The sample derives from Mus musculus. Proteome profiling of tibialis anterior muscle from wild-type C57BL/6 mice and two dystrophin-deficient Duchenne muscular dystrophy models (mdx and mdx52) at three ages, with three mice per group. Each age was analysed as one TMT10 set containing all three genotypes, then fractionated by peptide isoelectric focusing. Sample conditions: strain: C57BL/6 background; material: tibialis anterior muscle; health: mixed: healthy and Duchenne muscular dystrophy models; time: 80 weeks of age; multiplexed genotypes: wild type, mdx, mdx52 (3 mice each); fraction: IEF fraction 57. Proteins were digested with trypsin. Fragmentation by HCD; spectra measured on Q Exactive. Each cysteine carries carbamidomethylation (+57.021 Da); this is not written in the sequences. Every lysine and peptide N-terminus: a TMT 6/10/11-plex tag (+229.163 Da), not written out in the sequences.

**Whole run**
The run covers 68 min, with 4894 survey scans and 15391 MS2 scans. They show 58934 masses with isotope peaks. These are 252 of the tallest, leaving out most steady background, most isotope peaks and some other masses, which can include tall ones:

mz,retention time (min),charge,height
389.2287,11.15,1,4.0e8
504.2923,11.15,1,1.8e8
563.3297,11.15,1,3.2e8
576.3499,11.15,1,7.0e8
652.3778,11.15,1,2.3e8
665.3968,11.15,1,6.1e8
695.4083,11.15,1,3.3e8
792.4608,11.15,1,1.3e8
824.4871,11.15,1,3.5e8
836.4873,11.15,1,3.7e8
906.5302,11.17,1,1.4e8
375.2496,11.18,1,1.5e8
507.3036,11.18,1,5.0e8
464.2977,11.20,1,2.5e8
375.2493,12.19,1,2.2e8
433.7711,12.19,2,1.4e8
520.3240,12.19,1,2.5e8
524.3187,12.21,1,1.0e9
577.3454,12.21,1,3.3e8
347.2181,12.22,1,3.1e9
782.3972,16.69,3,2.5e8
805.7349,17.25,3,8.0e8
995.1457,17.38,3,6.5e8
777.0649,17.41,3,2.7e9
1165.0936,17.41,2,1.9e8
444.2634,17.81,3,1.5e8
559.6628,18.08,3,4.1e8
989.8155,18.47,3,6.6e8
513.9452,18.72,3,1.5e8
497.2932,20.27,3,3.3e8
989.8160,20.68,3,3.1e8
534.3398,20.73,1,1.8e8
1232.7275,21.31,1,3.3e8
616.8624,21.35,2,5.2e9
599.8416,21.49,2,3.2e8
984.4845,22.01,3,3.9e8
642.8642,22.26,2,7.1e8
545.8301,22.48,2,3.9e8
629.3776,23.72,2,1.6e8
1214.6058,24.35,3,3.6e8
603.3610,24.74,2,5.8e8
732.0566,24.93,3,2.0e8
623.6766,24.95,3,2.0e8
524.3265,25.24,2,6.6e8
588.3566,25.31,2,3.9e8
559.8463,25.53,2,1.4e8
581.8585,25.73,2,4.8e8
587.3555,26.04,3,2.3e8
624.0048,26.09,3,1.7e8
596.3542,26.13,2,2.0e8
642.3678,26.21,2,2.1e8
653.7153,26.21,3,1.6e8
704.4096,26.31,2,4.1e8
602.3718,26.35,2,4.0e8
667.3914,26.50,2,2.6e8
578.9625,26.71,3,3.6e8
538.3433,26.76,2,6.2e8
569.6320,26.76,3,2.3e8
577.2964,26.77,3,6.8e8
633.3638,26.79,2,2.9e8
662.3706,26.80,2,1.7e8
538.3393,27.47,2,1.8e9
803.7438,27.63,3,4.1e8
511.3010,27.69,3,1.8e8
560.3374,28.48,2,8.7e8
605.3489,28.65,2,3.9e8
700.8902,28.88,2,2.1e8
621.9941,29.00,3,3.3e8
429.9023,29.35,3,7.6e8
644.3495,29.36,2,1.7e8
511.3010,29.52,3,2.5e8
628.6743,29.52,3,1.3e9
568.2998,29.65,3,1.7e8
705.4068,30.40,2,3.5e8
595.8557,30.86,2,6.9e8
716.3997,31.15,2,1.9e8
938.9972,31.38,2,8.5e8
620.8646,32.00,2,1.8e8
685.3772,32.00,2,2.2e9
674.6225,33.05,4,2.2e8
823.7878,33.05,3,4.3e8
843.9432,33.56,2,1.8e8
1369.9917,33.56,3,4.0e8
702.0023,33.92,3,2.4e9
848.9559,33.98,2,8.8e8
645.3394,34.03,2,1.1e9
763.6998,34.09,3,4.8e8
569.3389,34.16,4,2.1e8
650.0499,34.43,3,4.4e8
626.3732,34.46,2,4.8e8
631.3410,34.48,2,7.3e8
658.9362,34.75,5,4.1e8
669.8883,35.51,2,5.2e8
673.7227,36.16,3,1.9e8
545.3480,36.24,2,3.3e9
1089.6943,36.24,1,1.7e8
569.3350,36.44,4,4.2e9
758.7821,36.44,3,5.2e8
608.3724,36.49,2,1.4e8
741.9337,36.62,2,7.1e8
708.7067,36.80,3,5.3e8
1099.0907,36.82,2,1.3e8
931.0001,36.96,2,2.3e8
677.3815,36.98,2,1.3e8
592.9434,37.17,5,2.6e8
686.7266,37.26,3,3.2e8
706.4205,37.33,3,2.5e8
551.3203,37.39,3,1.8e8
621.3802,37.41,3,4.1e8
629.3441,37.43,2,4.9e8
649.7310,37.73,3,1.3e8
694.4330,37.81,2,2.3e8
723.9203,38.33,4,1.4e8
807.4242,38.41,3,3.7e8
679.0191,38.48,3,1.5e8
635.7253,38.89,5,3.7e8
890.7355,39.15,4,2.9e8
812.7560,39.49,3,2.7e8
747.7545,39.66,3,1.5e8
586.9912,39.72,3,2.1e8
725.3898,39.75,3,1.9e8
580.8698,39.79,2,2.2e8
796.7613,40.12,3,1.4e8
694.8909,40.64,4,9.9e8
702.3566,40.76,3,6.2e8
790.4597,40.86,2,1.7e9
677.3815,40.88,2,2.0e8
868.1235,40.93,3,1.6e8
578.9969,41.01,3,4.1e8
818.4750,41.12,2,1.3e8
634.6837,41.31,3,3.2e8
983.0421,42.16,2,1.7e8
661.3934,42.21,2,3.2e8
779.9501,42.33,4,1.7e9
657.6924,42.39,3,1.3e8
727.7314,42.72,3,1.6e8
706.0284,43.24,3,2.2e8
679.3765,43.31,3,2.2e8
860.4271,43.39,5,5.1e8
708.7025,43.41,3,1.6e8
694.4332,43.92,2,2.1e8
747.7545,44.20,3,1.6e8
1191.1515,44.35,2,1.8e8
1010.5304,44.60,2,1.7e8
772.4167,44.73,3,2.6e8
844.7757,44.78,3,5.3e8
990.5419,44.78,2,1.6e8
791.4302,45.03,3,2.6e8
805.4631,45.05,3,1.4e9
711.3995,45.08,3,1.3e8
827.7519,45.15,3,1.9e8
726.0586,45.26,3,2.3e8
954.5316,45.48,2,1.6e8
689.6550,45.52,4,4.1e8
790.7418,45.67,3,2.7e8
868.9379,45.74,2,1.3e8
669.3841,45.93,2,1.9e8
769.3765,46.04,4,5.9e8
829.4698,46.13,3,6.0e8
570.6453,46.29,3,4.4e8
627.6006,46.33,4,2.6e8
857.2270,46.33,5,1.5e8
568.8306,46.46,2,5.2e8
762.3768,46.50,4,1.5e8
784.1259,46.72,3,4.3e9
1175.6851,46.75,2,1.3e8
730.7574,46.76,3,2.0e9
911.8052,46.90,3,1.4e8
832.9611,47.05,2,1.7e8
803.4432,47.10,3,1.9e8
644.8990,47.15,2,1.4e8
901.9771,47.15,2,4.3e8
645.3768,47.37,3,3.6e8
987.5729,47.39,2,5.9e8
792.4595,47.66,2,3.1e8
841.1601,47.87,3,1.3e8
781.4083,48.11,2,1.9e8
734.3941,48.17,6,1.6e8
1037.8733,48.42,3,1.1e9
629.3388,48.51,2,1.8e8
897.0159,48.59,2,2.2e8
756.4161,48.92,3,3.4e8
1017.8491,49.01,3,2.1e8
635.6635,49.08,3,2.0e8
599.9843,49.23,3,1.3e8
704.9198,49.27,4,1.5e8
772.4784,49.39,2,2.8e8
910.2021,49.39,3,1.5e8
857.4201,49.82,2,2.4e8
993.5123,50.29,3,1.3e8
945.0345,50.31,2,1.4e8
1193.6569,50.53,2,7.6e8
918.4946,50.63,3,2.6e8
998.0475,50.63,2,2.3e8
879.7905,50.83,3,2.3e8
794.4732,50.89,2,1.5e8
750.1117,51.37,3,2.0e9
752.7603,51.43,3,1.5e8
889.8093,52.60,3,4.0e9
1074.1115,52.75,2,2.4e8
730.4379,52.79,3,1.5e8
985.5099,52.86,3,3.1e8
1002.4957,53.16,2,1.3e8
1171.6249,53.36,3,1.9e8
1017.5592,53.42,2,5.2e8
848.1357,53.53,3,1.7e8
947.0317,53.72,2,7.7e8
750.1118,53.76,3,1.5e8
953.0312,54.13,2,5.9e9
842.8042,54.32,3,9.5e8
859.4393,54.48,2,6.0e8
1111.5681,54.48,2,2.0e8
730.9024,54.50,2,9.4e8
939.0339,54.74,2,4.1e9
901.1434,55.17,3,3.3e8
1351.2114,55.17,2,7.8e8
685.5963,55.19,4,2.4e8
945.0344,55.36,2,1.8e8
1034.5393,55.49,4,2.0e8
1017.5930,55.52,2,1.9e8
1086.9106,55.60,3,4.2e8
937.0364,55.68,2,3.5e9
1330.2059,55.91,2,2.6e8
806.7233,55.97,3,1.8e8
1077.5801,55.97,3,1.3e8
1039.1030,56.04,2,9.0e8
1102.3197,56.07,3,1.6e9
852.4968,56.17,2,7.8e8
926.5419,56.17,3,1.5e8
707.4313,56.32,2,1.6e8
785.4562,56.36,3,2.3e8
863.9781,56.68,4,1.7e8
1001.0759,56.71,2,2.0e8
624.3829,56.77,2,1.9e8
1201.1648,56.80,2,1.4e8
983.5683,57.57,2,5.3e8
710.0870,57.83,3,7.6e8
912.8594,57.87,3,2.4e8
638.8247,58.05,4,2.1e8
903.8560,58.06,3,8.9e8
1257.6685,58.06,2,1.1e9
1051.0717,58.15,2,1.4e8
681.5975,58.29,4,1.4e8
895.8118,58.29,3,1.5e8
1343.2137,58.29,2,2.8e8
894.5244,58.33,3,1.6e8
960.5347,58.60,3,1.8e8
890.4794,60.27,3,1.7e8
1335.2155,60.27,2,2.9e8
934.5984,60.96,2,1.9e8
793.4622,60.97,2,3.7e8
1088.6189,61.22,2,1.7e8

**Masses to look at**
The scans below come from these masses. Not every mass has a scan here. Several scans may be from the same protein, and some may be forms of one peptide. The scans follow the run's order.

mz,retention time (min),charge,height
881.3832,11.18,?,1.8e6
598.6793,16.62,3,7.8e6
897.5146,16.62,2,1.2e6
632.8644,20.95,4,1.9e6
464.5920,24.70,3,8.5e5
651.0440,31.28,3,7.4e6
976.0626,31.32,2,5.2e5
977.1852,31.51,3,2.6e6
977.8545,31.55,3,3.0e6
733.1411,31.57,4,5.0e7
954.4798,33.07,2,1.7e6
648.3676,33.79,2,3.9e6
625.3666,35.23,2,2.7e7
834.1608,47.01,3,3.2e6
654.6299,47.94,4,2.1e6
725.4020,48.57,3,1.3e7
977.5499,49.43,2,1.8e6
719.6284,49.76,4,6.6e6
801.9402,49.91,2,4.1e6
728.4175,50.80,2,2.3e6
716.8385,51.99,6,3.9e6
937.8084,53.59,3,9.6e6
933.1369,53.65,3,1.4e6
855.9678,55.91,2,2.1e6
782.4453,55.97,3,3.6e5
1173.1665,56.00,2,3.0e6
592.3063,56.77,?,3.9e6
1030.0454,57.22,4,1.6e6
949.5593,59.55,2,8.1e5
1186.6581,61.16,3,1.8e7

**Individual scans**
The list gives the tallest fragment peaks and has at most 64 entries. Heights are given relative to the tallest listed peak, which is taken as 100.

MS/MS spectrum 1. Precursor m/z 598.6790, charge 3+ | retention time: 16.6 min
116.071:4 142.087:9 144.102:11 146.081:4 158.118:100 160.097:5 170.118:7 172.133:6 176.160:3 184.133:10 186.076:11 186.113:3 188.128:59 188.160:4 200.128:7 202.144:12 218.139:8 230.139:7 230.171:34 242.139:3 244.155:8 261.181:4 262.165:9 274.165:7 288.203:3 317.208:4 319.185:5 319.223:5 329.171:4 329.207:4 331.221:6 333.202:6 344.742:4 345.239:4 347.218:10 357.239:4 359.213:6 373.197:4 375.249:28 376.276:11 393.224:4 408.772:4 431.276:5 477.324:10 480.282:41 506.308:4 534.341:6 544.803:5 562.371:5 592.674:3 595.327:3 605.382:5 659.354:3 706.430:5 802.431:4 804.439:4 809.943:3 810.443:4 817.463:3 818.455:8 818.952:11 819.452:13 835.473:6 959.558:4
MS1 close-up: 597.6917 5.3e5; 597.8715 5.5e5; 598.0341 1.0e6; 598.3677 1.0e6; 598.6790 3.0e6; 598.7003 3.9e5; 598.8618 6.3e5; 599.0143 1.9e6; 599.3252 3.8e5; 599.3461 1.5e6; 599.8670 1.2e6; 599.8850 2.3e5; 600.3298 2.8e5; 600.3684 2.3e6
Possible peptides:
* EKQDETQTK (99%)
Peaks accounted for:
mz,ion
230.171,whole tag
331.221,a1+
359.213,b1+
376.276,y1+
477.324,y2+
480.282,b4++
544.803,b5++
592.674,precursor-H2O+++
595.327,b6++
605.382,y3+
659.354,b7++
706.430,y4+
817.463,y5-H2O+
835.473,y5+
959.558,b4+

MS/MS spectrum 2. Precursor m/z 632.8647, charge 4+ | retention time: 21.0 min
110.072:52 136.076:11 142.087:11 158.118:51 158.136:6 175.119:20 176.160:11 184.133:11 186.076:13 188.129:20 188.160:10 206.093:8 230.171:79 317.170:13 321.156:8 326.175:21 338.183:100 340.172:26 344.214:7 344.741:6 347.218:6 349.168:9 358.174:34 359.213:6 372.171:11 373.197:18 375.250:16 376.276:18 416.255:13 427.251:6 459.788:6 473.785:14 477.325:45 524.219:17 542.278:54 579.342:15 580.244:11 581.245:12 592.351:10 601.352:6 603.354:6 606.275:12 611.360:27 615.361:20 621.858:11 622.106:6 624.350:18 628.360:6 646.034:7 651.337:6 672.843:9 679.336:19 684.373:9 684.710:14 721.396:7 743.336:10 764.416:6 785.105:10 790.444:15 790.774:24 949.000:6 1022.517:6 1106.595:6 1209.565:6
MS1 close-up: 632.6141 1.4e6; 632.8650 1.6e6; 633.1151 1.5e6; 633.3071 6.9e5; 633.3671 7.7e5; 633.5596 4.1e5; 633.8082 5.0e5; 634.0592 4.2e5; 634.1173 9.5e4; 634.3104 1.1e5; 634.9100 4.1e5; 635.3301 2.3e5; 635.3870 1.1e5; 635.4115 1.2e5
Possible peptides:
* EKTETTKTEAEDTK as its M+1 isotope (90%)
Peaks accounted for:
mz,ion
230.171,whole tag
359.213,b1+
376.276,y1+
473.785,b4++
477.325,y2+
579.342,b9+++
592.351,y3+
628.360,precursor-NH3++++
646.034,b11+++
684.373,b12+++
684.710,b12+++ M+1
721.396,y4+
1022.517,y7+

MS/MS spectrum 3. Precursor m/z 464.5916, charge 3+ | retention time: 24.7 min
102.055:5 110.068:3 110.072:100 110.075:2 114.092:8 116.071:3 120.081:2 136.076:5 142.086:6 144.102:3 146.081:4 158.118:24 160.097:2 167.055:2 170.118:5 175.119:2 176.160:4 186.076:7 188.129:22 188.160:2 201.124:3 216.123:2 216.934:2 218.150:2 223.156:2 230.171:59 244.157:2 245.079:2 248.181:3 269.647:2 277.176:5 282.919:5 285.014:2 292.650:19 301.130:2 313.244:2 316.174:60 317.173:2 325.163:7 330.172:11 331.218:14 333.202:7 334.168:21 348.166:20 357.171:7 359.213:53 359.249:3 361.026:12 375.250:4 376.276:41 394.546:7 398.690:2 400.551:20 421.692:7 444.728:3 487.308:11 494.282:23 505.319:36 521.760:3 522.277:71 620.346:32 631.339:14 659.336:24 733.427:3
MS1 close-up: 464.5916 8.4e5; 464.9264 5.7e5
Possible peptides:
* EYHIDEK (95%)
Peaks accounted for:
mz,ion
102.055,immonium E
110.072,immonium H
136.076,immonium Y
230.171,whole tag
244.157,y2-H2O++
245.079,internal DE
301.130,internal YH
330.172,b3++
331.218,a1+
359.213,b1+
359.249,y1-NH3+
376.276,y1+
487.308,y2-H2O+
494.282,a2+
505.319,y2+
522.277,b2+
620.346,y3+
631.339,a3+
659.336,b3+
733.427,y4+

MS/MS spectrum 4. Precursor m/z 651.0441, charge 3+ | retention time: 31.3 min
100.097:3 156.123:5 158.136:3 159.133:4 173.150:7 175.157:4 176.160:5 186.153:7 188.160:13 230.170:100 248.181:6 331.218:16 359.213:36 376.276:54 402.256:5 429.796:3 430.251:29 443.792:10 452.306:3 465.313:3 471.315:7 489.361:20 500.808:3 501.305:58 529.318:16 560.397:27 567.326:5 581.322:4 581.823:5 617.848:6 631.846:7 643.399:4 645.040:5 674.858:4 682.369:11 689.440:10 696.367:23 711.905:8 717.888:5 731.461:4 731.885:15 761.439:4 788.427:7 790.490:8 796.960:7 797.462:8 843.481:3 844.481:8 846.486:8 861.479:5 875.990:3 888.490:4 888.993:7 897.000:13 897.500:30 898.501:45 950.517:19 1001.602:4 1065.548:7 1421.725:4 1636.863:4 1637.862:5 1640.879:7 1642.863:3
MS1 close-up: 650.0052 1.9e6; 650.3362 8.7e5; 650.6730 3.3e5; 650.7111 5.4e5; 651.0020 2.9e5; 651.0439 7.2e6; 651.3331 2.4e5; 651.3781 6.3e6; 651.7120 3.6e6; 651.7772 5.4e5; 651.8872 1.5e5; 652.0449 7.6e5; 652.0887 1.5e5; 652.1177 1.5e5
Possible peptides:
* EAVKDCTEALK (99%)
Peaks accounted for:
mz,ion
230.170,whole tag
331.218,a1+
359.213,b1+
376.276,y1+
402.256,a2+
430.251,b2+
443.792,b4++
489.361,y2+
501.305,b5++
529.318,b3+
560.397,y3+
581.322,b6++
581.823,b6++ M+1
631.846,b7++
643.399,internal AVKD
645.040,precursor-H2O+++
689.440,y4+
696.367,b8++
711.905,y8++
731.885,b9++
761.439,y9++
788.427,b10++
790.490,y5+
796.960,y10++
797.462,y10++ M+1
950.517,y6+
1001.602,b5+
1065.548,y7+

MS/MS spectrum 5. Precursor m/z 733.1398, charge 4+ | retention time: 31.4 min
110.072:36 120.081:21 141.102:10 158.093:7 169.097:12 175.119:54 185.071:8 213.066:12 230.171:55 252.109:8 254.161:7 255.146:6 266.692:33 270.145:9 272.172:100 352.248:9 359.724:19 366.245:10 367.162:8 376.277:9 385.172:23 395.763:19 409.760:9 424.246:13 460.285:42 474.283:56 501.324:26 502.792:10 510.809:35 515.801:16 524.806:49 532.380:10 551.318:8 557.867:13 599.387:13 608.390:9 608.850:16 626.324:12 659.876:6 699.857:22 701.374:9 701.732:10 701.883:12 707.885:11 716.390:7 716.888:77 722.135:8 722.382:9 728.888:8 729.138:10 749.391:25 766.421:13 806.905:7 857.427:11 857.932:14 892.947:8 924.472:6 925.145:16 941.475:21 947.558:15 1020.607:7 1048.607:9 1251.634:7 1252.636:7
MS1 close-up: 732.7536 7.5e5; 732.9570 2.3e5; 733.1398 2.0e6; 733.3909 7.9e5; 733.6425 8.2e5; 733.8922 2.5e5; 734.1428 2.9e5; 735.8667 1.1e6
Possible peptides:
* KGSSETPATDVFSSTEEGEKR (99%)
Peaks accounted for:
mz,ion
120.081,immonium F
141.102,internal PA-CO
158.093,y1-NH3+
169.097,internal PA
175.119,y1+
230.171,whole tag
266.692,y2++
270.145,internal TPA
359.724,y4++
366.245,b3++
385.172,internal PATD
409.760,b4++
424.246,y5++
474.283,b5++
515.801,b6-H2O++
524.806,b6++
532.380,y2+
608.850,b8++
626.324,y9++
699.857,y10++
707.885,b10-H2O++
716.888,b10++
728.888,precursor-NH3++++
729.138,precursor-NH3++++ M+1
749.391,y11++
766.421,b11++
806.905,y12++
857.427,y13++
857.932,y13++ M+1
892.947,y14++
941.475,y15++
947.558,b5+
1020.607,a6+
1048.607,b6+
1251.634,y9+
1252.636,y9+ M+1

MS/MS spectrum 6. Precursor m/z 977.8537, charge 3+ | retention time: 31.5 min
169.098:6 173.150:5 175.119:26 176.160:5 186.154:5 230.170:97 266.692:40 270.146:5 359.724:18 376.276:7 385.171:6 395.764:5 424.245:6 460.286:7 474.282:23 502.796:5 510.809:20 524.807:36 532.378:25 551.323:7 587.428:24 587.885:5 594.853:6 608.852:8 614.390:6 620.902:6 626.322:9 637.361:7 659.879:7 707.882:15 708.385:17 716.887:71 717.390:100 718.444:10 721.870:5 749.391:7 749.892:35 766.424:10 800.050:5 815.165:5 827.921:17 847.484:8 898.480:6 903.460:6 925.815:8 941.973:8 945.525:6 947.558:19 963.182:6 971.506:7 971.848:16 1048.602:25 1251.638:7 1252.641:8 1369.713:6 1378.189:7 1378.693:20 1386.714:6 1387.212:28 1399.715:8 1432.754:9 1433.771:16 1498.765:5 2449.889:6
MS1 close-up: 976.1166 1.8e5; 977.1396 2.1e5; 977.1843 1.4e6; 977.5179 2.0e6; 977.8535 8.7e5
Possible peptides:
* KGSSETPATDVFSSTEEGEKR as its M+2 isotope (99%)
Peaks accounted for:
mz,ion
169.098,internal PA
175.119,y1+
230.170,whole tag
266.692,y2++
270.146,internal TPA
359.724,y4++
385.171,internal PATD
424.245,y5++
474.282,b5++
524.807,b6++
532.378,y2+
587.428,b1+
608.852,b8++
626.322,y9++
707.882,b10-H2O++
708.385,b10-H2O++ M+1
716.887,b10++
717.390,b10++ M+1
718.444,y4+
749.391,y11++
749.892,y11++ M+1
766.424,b11++
847.484,y5+
947.558,b5+
971.506,precursor-NH3+++
971.848,precursor-NH3+++ M+1
1048.602,b6+
1251.638,y9+
1252.641,y9+ M+1
1369.713,b20-NH3++
1432.754,b10+

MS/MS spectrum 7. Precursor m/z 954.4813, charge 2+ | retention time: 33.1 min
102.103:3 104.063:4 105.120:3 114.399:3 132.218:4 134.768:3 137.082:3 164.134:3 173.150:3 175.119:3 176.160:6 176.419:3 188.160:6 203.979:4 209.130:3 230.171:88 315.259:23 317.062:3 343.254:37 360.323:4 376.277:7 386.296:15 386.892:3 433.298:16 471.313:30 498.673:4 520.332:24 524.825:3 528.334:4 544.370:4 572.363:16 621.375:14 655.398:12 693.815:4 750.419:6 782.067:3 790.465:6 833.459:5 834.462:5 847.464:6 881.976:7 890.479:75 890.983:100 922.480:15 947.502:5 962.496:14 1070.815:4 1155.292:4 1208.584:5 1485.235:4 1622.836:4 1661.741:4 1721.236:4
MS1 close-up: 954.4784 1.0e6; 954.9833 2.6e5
Possible peptides:
* LQTM(+15.99)YEM(+15.99)ETSGK (99%)
Peaks accounted for:
mz,ion
230.171,whole tag
315.259,a1+
343.254,b1+
376.277,y1+
433.298,y2+
471.313,b2+
520.332,y3+
544.370,a3+
572.363,b3+
621.375,y4+
655.398,b4-CH4SO+
750.419,y5+
833.459,y6-CH4SO+
834.462,y6-CH4SO+ M+1
922.480,precursor-CH4SO++
947.502,b6-CH4SO+
962.496,y7-CH4SO+

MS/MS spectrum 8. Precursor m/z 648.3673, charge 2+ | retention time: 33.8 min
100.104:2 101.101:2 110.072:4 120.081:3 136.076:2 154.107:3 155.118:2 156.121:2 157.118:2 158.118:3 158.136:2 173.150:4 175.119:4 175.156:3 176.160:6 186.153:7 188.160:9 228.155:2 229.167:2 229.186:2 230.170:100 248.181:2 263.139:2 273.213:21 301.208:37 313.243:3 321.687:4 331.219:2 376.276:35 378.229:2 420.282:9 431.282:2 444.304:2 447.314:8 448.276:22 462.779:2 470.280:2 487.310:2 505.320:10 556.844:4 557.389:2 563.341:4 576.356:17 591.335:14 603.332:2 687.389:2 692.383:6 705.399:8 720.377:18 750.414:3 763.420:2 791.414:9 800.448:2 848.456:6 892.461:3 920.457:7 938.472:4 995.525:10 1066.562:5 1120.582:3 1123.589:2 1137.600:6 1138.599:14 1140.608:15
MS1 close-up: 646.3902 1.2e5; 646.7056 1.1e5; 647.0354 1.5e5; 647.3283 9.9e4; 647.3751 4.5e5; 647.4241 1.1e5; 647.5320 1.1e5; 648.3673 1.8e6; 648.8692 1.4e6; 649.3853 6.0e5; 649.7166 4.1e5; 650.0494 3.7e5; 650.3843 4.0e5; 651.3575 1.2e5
Possible peptides:
* AFE(+14.02)EAEK (90%)
Peaks accounted for:
mz,ion
120.081,immonium F
230.170,whole tag
273.213,a1+
301.208,b1+
376.276,y1+
420.282,a2+
448.276,b2+
487.310,y2-H2O+
505.320,y2+
563.341,a3+
576.356,y3+
591.335,b3+
687.389,y4-H2O+
692.383,a4+
705.399,y4+
720.377,b4+
763.420,a5+
791.414,b5+
848.456,y5+
892.461,a6+
920.457,b6+
995.525,y6+

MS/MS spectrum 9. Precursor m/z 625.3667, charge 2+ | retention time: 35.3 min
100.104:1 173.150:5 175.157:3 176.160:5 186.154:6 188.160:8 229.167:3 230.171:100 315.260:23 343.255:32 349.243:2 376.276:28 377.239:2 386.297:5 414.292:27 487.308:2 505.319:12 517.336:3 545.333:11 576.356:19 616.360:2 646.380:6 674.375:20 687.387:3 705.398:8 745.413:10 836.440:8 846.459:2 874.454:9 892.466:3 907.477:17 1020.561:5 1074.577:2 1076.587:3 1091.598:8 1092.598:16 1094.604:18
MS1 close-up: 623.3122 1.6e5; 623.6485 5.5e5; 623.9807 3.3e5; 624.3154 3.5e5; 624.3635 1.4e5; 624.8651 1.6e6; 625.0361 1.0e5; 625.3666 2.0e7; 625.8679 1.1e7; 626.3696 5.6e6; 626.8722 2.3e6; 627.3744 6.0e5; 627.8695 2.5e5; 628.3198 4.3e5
Possible peptides:
* LAMEAEK (99%)
Peaks accounted for:
mz,ion
230.171,whole tag
315.260,a1+
343.255,b1+
376.276,y1+
386.297,a2+
414.292,b2+
487.308,y2-H2O+
505.319,y2+
517.336,a3+
545.333,b3+
576.356,y3+
616.360,precursor-H2O++
646.380,a4+
674.375,b4+
687.387,y4-H2O+
705.398,y4+
745.413,b5+
836.440,y5+
846.459,a6+
874.454,b6+
907.477,y6+

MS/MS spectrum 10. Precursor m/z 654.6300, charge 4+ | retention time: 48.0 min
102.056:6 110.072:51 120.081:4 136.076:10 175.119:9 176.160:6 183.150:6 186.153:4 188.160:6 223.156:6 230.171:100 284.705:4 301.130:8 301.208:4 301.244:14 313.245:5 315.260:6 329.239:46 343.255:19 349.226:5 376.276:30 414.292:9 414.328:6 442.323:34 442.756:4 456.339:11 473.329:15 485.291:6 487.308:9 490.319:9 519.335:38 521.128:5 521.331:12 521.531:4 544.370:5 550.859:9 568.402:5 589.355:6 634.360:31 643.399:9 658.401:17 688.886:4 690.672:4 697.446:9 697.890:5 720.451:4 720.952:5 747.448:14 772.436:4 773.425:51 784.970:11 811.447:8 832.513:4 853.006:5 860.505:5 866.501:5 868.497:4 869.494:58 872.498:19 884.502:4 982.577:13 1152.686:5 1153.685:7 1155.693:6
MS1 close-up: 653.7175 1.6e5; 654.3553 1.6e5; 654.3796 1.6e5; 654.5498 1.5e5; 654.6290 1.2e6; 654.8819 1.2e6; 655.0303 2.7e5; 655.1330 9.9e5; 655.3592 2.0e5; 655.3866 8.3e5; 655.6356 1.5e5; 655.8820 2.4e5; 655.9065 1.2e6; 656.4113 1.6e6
Possible peptides:
* ILSDDVPIKEYHIDE(+14.02)K (90%)
Peaks accounted for:
mz,ion
102.056,immonium E
110.072,immonium H
136.076,immonium Y
230.171,whole tag
301.130,internal YH
315.260,a1+
343.255,b1+
376.276,y1+
442.756,y5++
456.339,b2+
487.308,internal KE
519.335,y2+
568.402,internal PIK
634.360,y3+
658.401,b4+
697.446,internal PIKE
720.451,b9++
720.952,b9++ M+1
747.448,y4+
773.425,b5+
784.970,b10++
860.505,internal PIKEY
866.501,b11++
872.498,b6+
884.502,y5+
982.577,b13-H2O++

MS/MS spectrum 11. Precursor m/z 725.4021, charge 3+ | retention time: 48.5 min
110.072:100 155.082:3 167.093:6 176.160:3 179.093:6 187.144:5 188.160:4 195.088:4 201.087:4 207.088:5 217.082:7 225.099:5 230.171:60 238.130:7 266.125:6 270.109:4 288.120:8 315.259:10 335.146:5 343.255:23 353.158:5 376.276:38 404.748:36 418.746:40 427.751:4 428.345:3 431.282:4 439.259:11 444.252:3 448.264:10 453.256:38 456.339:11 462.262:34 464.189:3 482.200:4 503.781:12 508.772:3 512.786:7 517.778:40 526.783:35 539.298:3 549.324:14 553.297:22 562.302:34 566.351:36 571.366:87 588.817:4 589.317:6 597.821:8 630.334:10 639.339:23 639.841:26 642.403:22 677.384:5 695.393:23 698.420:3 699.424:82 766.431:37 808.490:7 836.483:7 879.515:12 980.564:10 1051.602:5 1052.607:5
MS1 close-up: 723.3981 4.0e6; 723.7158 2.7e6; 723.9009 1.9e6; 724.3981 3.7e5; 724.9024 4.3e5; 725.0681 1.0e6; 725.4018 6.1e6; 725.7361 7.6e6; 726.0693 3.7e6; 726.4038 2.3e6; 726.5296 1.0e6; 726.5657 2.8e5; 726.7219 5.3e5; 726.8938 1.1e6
Possible peptides:
* LIDAGHSEAATIAEW(+3.99)K (90%)
Peaks accounted for:
mz,ion
110.072,immonium H
167.093,internal GH-CO
195.088,internal GH
201.087,internal EA
207.088,internal HS-H2O
217.082,internal SE
225.099,internal HS
230.171,whole tag
266.125,internal AGH
270.109,internal SEA-H2O
288.120,internal SEA
315.259,a1+
343.255,b1+
353.158,internal AGHS
376.276,y1+
418.746,b6++
428.345,a2+
453.256,b7-H2O++
456.339,b2+
462.262,b7++
517.778,b8-H2O++
526.783,b8++
549.324,y2-NH3+
553.297,b9-H2O++
562.302,b9++
566.351,y2+
571.366,b3+
588.817,b10-H2O++
589.317,b10-H2O++ M+1
597.821,b10++
639.339,b11-H2O++
639.841,b11-H2O++ M+1
642.403,b4+
677.384,y3-H2O+
695.393,y3+
699.424,b5+
766.431,y4+
808.490,a6+
836.483,b6+
879.515,y5+
980.564,y6+
1051.602,y7+
1052.607,y7+ M+1

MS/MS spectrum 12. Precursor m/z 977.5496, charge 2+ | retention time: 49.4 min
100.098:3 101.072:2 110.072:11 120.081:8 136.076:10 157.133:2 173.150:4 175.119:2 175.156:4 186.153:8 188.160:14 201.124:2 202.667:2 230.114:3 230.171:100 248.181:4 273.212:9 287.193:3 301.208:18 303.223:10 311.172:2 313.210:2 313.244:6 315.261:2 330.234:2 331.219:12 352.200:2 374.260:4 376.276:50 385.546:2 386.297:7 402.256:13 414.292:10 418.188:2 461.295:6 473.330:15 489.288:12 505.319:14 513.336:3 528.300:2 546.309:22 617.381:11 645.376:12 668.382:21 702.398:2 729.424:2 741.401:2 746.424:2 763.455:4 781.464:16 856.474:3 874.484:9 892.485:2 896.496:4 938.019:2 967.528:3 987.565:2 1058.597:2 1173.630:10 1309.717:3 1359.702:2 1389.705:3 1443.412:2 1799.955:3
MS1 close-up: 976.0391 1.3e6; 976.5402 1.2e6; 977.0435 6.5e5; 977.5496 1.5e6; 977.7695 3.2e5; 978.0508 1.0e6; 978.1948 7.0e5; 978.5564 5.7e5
Possible peptides:
* TASGVTQLADIYEK (99%)
Peaks accounted for:
mz,ion
101.072,immonium Q
136.076,immonium Y
201.124,internal VT
230.114,internal TQ
230.171,whole tag
303.223,a1+
331.219,b1+
374.260,a2+
376.276,y1+
402.256,b2+
461.295,a3+
489.288,b3+
505.319,y2+
528.300,b4-H2O+
546.309,b4+
617.381,a5+
645.376,b5+
668.382,y3+
746.424,b6+
763.455,y4-H2O+
781.464,y4+
856.474,b7-H2O+
874.484,b7+
896.496,y5+
967.528,y6+
987.565,b8+
1058.597,b9+
1173.630,b10+
1309.717,y9+

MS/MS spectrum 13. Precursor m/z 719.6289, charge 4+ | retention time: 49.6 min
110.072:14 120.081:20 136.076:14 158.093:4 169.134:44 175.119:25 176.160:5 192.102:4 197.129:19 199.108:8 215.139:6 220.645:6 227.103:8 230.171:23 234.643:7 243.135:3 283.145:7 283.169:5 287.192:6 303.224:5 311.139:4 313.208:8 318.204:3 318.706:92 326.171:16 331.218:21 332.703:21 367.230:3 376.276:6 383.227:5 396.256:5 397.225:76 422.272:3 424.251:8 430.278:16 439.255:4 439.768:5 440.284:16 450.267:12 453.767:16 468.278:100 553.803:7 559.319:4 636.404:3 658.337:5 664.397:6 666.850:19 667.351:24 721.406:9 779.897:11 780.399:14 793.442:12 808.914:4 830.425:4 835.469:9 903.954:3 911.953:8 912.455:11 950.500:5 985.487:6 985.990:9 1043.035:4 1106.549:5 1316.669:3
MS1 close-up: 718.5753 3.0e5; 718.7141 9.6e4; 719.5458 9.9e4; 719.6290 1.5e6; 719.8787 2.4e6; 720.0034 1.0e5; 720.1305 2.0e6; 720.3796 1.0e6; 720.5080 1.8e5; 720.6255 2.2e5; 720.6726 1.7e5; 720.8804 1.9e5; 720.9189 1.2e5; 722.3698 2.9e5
Possible peptides:
* THPVEIFYTPEPERDYLEAAIR (99%)
Peaks accounted for:
mz,ion
110.072,immonium H
120.081,immonium F
136.076,immonium Y
158.093,y1-NH3+
169.134,internal PV-CO
175.119,y1+
197.129,internal PV
199.108,internal TP
215.139,internal EI-CO
227.103,internal PE
230.171,whole tag
234.643,b2++
243.135,internal EI
283.145,internal FY-CO
283.169,b3++
303.224,a1+
311.139,internal FY
326.171,internal PVE
331.218,b1+
332.703,b4++
397.225,b5++
430.278,y4+
439.255,internal PVEI
440.284,a2+
450.267,b2-H2O+
453.767,b6++
468.278,b2+
553.803,y9++
559.319,y5+
636.404,a4+
658.337,y11-NH3++
664.397,b4+
666.850,y11++
667.351,y11++ M+1
779.897,y13++
780.399,y13++ M+1
793.442,b5+
830.425,y14++
835.469,y7+
911.953,y15++
912.455,y15++ M+1
950.500,y8+
985.487,y16++
985.990,y16++ M+1
1106.549,y18++

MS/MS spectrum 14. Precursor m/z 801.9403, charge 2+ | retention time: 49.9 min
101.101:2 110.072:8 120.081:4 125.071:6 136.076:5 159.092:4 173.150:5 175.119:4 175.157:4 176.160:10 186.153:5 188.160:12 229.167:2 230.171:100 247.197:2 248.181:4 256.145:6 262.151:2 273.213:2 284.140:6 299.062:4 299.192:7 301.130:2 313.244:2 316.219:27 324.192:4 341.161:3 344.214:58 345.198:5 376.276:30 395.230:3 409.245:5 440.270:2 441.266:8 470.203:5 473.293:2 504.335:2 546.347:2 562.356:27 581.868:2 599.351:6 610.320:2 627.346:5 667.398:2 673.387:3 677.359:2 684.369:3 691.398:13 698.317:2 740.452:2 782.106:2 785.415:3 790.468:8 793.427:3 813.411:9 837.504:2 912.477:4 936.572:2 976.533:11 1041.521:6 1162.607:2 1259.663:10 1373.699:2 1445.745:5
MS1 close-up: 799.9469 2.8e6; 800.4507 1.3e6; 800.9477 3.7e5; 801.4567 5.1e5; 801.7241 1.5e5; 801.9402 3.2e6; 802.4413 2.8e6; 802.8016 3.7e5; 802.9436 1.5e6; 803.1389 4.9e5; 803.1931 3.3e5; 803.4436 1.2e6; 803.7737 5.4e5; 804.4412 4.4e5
Possible peptides:
* NPWGEVEWK (99%)
Peaks accounted for:
mz,ion
159.092,immonium W
230.171,whole tag
256.145,internal PW-CO
284.140,internal PW
316.219,a1+
341.161,internal PWG
344.214,b1+
376.276,y1+
441.266,b2+
470.203,internal PWGE
562.356,y2+
599.351,a3+
610.320,b3-NH3+
627.346,b3+
673.387,y3-H2O+
684.369,b4+
691.398,y3+
698.317,internal PWGEVE
785.415,a5+
790.468,y4+
793.427,precursor-NH3++
813.411,b5+
912.477,b6+
976.533,y6+
1041.521,b7+
1162.607,y7+
1259.663,y8+

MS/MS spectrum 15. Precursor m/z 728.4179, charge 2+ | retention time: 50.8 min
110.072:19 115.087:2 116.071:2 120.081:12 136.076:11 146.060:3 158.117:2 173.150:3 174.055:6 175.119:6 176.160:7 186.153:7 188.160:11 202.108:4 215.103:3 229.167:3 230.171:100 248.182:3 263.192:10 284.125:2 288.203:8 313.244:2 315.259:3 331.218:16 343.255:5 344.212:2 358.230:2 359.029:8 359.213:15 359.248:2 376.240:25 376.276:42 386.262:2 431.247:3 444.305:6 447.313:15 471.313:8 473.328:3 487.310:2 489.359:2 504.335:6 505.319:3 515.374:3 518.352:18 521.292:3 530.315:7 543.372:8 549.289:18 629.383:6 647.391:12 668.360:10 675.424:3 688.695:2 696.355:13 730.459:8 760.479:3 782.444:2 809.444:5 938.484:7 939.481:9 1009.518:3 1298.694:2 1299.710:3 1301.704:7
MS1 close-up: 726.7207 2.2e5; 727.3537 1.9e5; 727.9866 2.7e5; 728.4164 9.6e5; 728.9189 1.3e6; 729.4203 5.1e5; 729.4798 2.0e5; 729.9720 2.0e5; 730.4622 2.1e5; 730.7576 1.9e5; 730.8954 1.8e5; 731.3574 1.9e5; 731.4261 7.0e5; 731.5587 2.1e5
Possible peptides:
* EW(+3.99)FLEAAK (90%)
Peaks accounted for:
mz,ion
120.081,immonium F
230.171,whole tag
331.218,a1+
359.213,b1+
359.248,y1-NH3+
376.276,y1+
447.313,y2+
518.352,y3+
521.292,a2+
549.289,b2+
629.383,y4-H2O+
647.391,y4+
668.360,a3+
696.355,b3+
760.479,y5+
809.444,b4+
938.484,b5+
1009.518,b6+

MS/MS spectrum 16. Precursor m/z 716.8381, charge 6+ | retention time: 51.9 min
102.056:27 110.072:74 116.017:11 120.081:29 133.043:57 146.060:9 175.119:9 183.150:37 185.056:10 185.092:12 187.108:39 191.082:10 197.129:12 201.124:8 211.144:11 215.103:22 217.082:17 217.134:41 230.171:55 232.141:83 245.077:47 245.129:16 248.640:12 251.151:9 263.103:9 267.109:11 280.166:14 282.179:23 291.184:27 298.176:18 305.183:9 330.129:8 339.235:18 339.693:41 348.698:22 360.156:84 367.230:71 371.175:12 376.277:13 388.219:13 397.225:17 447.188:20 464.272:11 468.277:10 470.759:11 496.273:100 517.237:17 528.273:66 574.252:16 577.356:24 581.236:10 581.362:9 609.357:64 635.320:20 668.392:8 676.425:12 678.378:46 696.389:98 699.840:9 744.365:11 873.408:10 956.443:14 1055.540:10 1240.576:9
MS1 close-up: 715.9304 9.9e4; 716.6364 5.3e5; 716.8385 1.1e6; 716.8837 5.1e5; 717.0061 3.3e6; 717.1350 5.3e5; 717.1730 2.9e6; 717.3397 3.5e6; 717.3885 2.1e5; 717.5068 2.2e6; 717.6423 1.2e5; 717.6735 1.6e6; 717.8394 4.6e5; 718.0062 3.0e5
Possible peptides:
* HEISPFDVDEICPISLHEMQAHIFHM(+15.99)ENLSM(+15.99)DGR (55%)
* HEISPFDVDEICPISLHEM(+15.99)QAHIFHMENLSM(+15.99)DGR (25%)
* HEISPFDVDEICPISLHEM(+15.99)QAHIFHM(+15.99)ENLSMDGR (10%)
The site of the modification is ambiguous.
Fragments explained for the first candidate:
mz,ion
102.056,immonium E
110.072,immonium H
120.081,immonium F
133.043,immonium C(cam)
175.119,y1+
183.150,internal PI-CO
185.092,internal SP
187.108,internal DV-CO
201.124,internal IS
211.144,internal PI
215.103,internal DV
217.082,internal DE-CO
217.134,internal PF-CO
230.171,whole tag
232.141,y2+
245.077,internal DE
245.129,internal PF
248.640,b2++
251.151,internal LH
263.103,internal FD
267.109,internal HE
280.166,internal ISP-H2O
298.176,internal ISP
305.183,b3++
330.129,internal DVD
339.235,a1+
339.693,b4-H2O++
348.698,b4++
360.156,internal PFD
367.230,b1+
371.175,internal ICP
388.219,b5-H2O++
397.225,b5++
447.188,internal SPFD
468.277,a2+
470.759,b6++
496.273,b2+
517.237,y5-CH4SO+
528.273,b7++
574.252,internal PFDVD
581.236,y5+
581.362,a3+
609.357,b3+
635.320,b9++
668.392,a4+
678.378,b4-H2O+
696.389,b4+
699.840,b10++
744.365,y7-CH4SO+
873.408,y8-CH4SO+
1055.540,b7+

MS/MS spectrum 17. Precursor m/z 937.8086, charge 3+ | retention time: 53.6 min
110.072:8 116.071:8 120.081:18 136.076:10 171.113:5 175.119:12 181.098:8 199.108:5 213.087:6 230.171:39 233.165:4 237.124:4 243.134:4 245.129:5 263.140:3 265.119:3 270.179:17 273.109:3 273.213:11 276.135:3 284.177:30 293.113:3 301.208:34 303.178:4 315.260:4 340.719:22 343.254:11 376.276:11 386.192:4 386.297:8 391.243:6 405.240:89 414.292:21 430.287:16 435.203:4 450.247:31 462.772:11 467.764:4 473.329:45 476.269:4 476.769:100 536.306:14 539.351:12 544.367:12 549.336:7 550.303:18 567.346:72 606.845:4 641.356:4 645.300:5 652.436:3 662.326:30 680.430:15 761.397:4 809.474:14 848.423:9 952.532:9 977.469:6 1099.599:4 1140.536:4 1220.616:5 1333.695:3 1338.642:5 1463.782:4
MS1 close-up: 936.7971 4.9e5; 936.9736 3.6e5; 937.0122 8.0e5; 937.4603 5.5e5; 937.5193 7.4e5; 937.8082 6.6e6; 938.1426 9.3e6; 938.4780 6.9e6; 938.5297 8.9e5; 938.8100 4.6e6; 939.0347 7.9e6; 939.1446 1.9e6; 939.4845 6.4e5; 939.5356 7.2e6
Possible peptides:
* LSHIEE(+14.02)FISSSPTYESVPDFQR (90%)
Peaks accounted for:
mz,ion
110.072,immonium H
120.081,immonium F
136.076,immonium Y
171.113,internal PT-CO
175.119,y1+
181.098,internal PT-H2O
199.108,internal PT
213.087,internal PD
230.171,whole tag
237.124,internal TY-CO
243.134,internal IE
265.119,internal TY
273.109,internal EE(+14.02)
276.135,internal FQ
284.177,b3++
293.113,internal YE
303.178,y2+
315.260,a1+
340.719,b4++
343.254,b1+
386.192,internal IEE(+14.02)
405.240,b5++
430.287,b2+
450.247,y3+
467.764,b6-H2O++
476.769,b6++
539.351,a3+
549.336,b3-H2O+
550.303,b7++
567.346,b3+
606.845,b8++
641.356,b9-H2O++
645.300,y5-NH3+
652.436,a4+
662.326,y5+
680.430,b4+
761.397,y6+
809.474,b5+
848.423,y7+
952.532,b6+
977.469,y8+
1099.599,b7+
1140.536,y9+
1338.642,y11+

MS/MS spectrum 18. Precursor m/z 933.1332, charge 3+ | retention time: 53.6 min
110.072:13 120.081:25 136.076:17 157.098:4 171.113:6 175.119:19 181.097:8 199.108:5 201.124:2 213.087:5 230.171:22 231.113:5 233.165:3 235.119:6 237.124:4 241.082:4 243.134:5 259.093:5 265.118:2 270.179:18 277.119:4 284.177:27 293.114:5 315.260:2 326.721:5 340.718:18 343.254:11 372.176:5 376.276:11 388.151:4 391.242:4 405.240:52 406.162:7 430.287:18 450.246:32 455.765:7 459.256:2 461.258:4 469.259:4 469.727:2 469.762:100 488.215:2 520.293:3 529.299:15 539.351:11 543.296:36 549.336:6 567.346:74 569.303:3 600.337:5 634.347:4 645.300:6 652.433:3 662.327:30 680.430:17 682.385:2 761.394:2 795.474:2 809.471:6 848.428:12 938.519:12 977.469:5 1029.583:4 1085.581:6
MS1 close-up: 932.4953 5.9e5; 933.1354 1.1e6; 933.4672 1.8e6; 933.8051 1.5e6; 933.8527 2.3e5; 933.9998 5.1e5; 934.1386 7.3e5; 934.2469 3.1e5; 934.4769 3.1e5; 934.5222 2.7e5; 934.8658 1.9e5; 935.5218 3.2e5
Against scan 17, this peptide measures about 14.03 Da lighter. Recurring here: that scan's b5+, b5++, y1+, y3+, y5+, y6+, y7+ and y8+. Shifted by that mass, divided by the ion's charge: that scan's b6+ to 938.519, b6++ to 469.762, b7+ to 1085.581, b7++ to 543.296.
Possible peptides:
* LSHIEEFISSSPTYESVPDFQR (99%)
Peaks accounted for:
mz,ion
110.072,immonium H
120.081,immonium F
136.076,immonium Y
171.113,internal PT-CO
175.119,y1+
181.097,internal PT-H2O
199.108,internal PT
201.124,internal IS
213.087,internal PD
230.171,whole tag
237.124,internal TY-CO
241.082,internal EE-H2O
243.134,internal IE
259.093,internal EE
265.118,internal TY
277.119,internal EF
284.177,b3++
293.114,internal YE
315.260,a1+
340.718,b4++
343.254,b1+
372.176,internal IEE
388.151,internal EEF-H2O
405.240,b5++
406.162,internal EEF
430.287,b2+
450.246,y3+
469.762,b6++
488.215,internal PDFQ
539.351,a3+
543.296,b7++
549.336,b3-H2O+
567.346,b3+
634.347,b9-H2O++
645.300,y5-NH3+
652.433,a4+
662.327,y5+
680.430,b4+
761.394,y6+
809.471,b5+
848.428,y7+
938.519,b6+
977.469,y8+
1085.581,b7+

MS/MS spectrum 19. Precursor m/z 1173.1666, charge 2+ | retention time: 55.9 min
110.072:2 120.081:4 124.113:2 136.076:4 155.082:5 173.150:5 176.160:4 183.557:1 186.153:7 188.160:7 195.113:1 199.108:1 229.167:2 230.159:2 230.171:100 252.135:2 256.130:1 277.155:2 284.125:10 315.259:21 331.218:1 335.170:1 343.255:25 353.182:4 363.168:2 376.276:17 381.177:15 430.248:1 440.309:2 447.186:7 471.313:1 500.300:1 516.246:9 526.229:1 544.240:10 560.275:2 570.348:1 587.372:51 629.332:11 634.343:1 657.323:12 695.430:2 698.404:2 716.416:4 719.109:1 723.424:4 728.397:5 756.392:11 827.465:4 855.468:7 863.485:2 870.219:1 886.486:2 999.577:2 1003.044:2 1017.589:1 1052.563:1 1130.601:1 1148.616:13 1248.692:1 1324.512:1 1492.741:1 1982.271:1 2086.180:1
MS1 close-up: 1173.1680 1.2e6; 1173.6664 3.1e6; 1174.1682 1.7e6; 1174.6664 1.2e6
Possible peptides:
* LPPGEYIVVPSTFEPNK (99%)
Peaks accounted for:
mz,ion
120.081,immonium F
136.076,immonium Y
230.171,whole tag
252.135,internal PPG
284.125,internal PGE
315.259,a1+
343.255,b1+
376.276,y1+
381.177,internal PPGE
440.309,b2+
447.186,internal PGEY
544.240,internal PPGEY
560.275,internal PGEYI
570.348,y3-NH3+
587.372,y3+
657.323,internal PPGEYI
695.430,a5+
698.404,y4-H2O+
716.416,y4+
723.424,b5+
863.485,y5+
886.486,b6+
999.577,b7+
1130.601,y8-H2O+
1148.616,y8+

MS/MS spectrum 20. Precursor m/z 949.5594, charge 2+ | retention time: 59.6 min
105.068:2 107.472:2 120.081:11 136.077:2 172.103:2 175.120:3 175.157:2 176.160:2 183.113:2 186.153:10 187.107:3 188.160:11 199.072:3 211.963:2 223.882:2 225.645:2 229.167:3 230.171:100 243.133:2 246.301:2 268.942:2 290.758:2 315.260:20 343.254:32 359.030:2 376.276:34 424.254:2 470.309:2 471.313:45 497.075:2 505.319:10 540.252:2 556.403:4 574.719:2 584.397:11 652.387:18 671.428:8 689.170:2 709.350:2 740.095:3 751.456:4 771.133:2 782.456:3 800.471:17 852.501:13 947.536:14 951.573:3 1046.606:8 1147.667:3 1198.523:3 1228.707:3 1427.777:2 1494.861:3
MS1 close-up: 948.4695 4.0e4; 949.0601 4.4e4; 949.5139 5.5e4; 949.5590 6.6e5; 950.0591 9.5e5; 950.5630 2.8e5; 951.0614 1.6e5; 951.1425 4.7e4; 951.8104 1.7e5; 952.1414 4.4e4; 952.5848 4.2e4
Possible peptides:
* LQLSEFVTVFEK (99%)
Peaks accounted for:
mz,ion
120.081,immonium F
230.171,whole tag
315.260,a1+
343.254,b1+
376.276,y1+
471.313,b2+
505.319,y2+
556.403,a3+
584.397,b3+
652.387,y3+
671.428,b4+
751.456,y4+
782.456,b5-H2O+
800.471,b5+
852.501,y5+
947.536,b6+
951.573,y6+
1046.606,b7+
1228.707,b9-H2O+

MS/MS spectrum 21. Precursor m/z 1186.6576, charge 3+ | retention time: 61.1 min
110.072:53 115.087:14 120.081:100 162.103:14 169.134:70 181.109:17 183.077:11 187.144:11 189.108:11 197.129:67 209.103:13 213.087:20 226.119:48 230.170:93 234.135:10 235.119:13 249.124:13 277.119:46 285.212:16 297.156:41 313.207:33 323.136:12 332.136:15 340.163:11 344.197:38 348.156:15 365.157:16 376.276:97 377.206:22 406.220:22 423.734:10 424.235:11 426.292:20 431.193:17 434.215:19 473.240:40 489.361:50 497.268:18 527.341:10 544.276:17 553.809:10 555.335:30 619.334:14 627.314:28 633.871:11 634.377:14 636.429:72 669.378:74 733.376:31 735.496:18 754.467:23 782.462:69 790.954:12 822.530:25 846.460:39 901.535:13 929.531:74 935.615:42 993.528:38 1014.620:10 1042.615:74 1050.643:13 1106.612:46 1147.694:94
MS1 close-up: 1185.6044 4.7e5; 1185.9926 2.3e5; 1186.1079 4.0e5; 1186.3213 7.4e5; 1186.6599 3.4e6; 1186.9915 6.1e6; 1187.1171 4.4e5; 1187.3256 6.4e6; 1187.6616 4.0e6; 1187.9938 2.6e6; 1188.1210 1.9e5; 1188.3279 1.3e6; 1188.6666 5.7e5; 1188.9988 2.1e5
Possible peptides:
* M(+15.99)LENIFLPVFEATINPQAHPDLSVFLK (99%)
Peaks accounted for:
mz,ion
110.072,immonium H
120.081,immonium F
230.170,whole tag
297.156,internal PQA
340.163,internal NPQ
344.197,internal PVF
348.156,internal FEA
376.276,y1+
377.206,b1+
426.292,b2-CH4SO+
434.215,internal PQAH
473.240,internal PVFE
489.361,y2+
544.276,internal PVFEA
555.335,b3-CH4SO+
619.334,b3+
633.871,y9-H2O++
634.377,y9-H2O++ M+1
636.429,y3+
669.378,b4-CH4SO+
733.376,b4+
735.496,y4+
782.462,b5-CH4SO+
790.954,y12++
822.530,y5+
846.460,b5+
929.531,b6-CH4SO+
935.615,y6+
993.528,b6+
1042.615,b7-CH4SO+
1050.643,y7+
1106.612,b7+
1147.694,y8+

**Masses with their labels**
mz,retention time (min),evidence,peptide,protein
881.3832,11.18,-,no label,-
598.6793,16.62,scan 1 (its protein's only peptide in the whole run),EKQDETQTK,Ctnna1 (rests on one peptide)
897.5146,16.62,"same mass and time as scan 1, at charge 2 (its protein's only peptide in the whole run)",EKQDETQTK,Ctnna1 (rests on one peptide)
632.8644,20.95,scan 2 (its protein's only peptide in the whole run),EKTETTKTEAEDTK as its M+1 isotope,Nefh (rests on one peptide)
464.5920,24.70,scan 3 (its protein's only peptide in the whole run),EYHIDEK,Rad23a (rests on one peptide)
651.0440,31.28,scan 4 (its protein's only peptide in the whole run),EAVKDCTEALK,Tomm34 (rests on one peptide)
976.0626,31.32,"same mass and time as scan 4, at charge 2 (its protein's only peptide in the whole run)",EAVKDCTEALK,Tomm34 (rests on one peptide)
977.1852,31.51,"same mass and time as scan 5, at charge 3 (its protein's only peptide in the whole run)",KGSSETPATDVFSSTEEGEKR,Psmd12 (rests on one peptide)
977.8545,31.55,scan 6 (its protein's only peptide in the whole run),KGSSETPATDVFSSTEEGEKR as its M+2 isotope,Psmd12 (rests on one peptide)
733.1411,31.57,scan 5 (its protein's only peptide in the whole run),KGSSETPATDVFSSTEEGEKR,Psmd12 (rests on one peptide)
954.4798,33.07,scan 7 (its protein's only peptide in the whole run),LQTM(+15.99)YEM(+15.99)ETSGK,Slc25a15 (rests on one peptide)
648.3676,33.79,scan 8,AFE(+14.02)EAEK,Vcp
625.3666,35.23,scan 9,LAMEAEK,Cacna2d1
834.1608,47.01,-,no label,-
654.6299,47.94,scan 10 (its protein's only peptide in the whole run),ILSDDVPIKEYHIDE(+14.02)K,Rad23a (rests on one peptide)
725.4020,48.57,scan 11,LIDAGHSEAATIAEW(+3.99)K,Sptb
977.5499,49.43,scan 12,TASGVTQLADIYEK,Cacna2d1
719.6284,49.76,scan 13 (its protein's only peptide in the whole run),THPVEIFYTPEPERDYLEAAIR,Dhx15 (rests on one peptide)
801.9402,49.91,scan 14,NPWGEVEWK,Capn1
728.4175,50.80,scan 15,EW(+3.99)FLEAAK,Gpi
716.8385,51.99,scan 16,HEISPFDVDEICPISLHEMQAHIFHM(+15.99)ENLSM(+15.99)DGR (site uncertain),Ampd1
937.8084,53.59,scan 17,LSHIEE(+14.02)FISSSPTYESVPDFQR,Ampd1
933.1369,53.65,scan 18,LSHIEEFISSSPTYESVPDFQR,Ampd1
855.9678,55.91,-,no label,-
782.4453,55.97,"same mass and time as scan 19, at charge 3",LPPGEYIVVPSTFEPNK,Capn1
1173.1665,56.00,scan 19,LPPGEYIVVPSTFEPNK,Capn1
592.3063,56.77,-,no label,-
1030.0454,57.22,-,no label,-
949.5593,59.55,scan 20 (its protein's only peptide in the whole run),LQLSEFVTVFEK,Ddhd2 (rests on one peptide)
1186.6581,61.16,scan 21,M(+15.99)LENIFLPVFEATINPQAHPDLSVFLK,Ampd1

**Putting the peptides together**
- Scans 3 and 10: 2 peptides of UV excision repair protein RAD23 homolog A (Rad23a, P54726). These scans cover residues 54-69 of its 363 residues.
- Scans 9 and 12: 2 peptides of Voltage-dependent calcium channel subunit alpha-2/delta-1 (Cacna2d1, O08532). These scans cover residues 50-63 and 100-106 of its 1103 residues.
- Scans 14 and 19: 2 peptides of Calpain-1 catalytic subunit (Capn1, O35350). These scans cover residues 296-304 and 488-504 of its 713 residues.
- Scans 16, 17, 18 and 21: 3 peptides of AMP deaminase 1 (Ampd1, Q3V1D3). These scans cover residues 36-69, 94-115 and 476-502 of its 745 residues.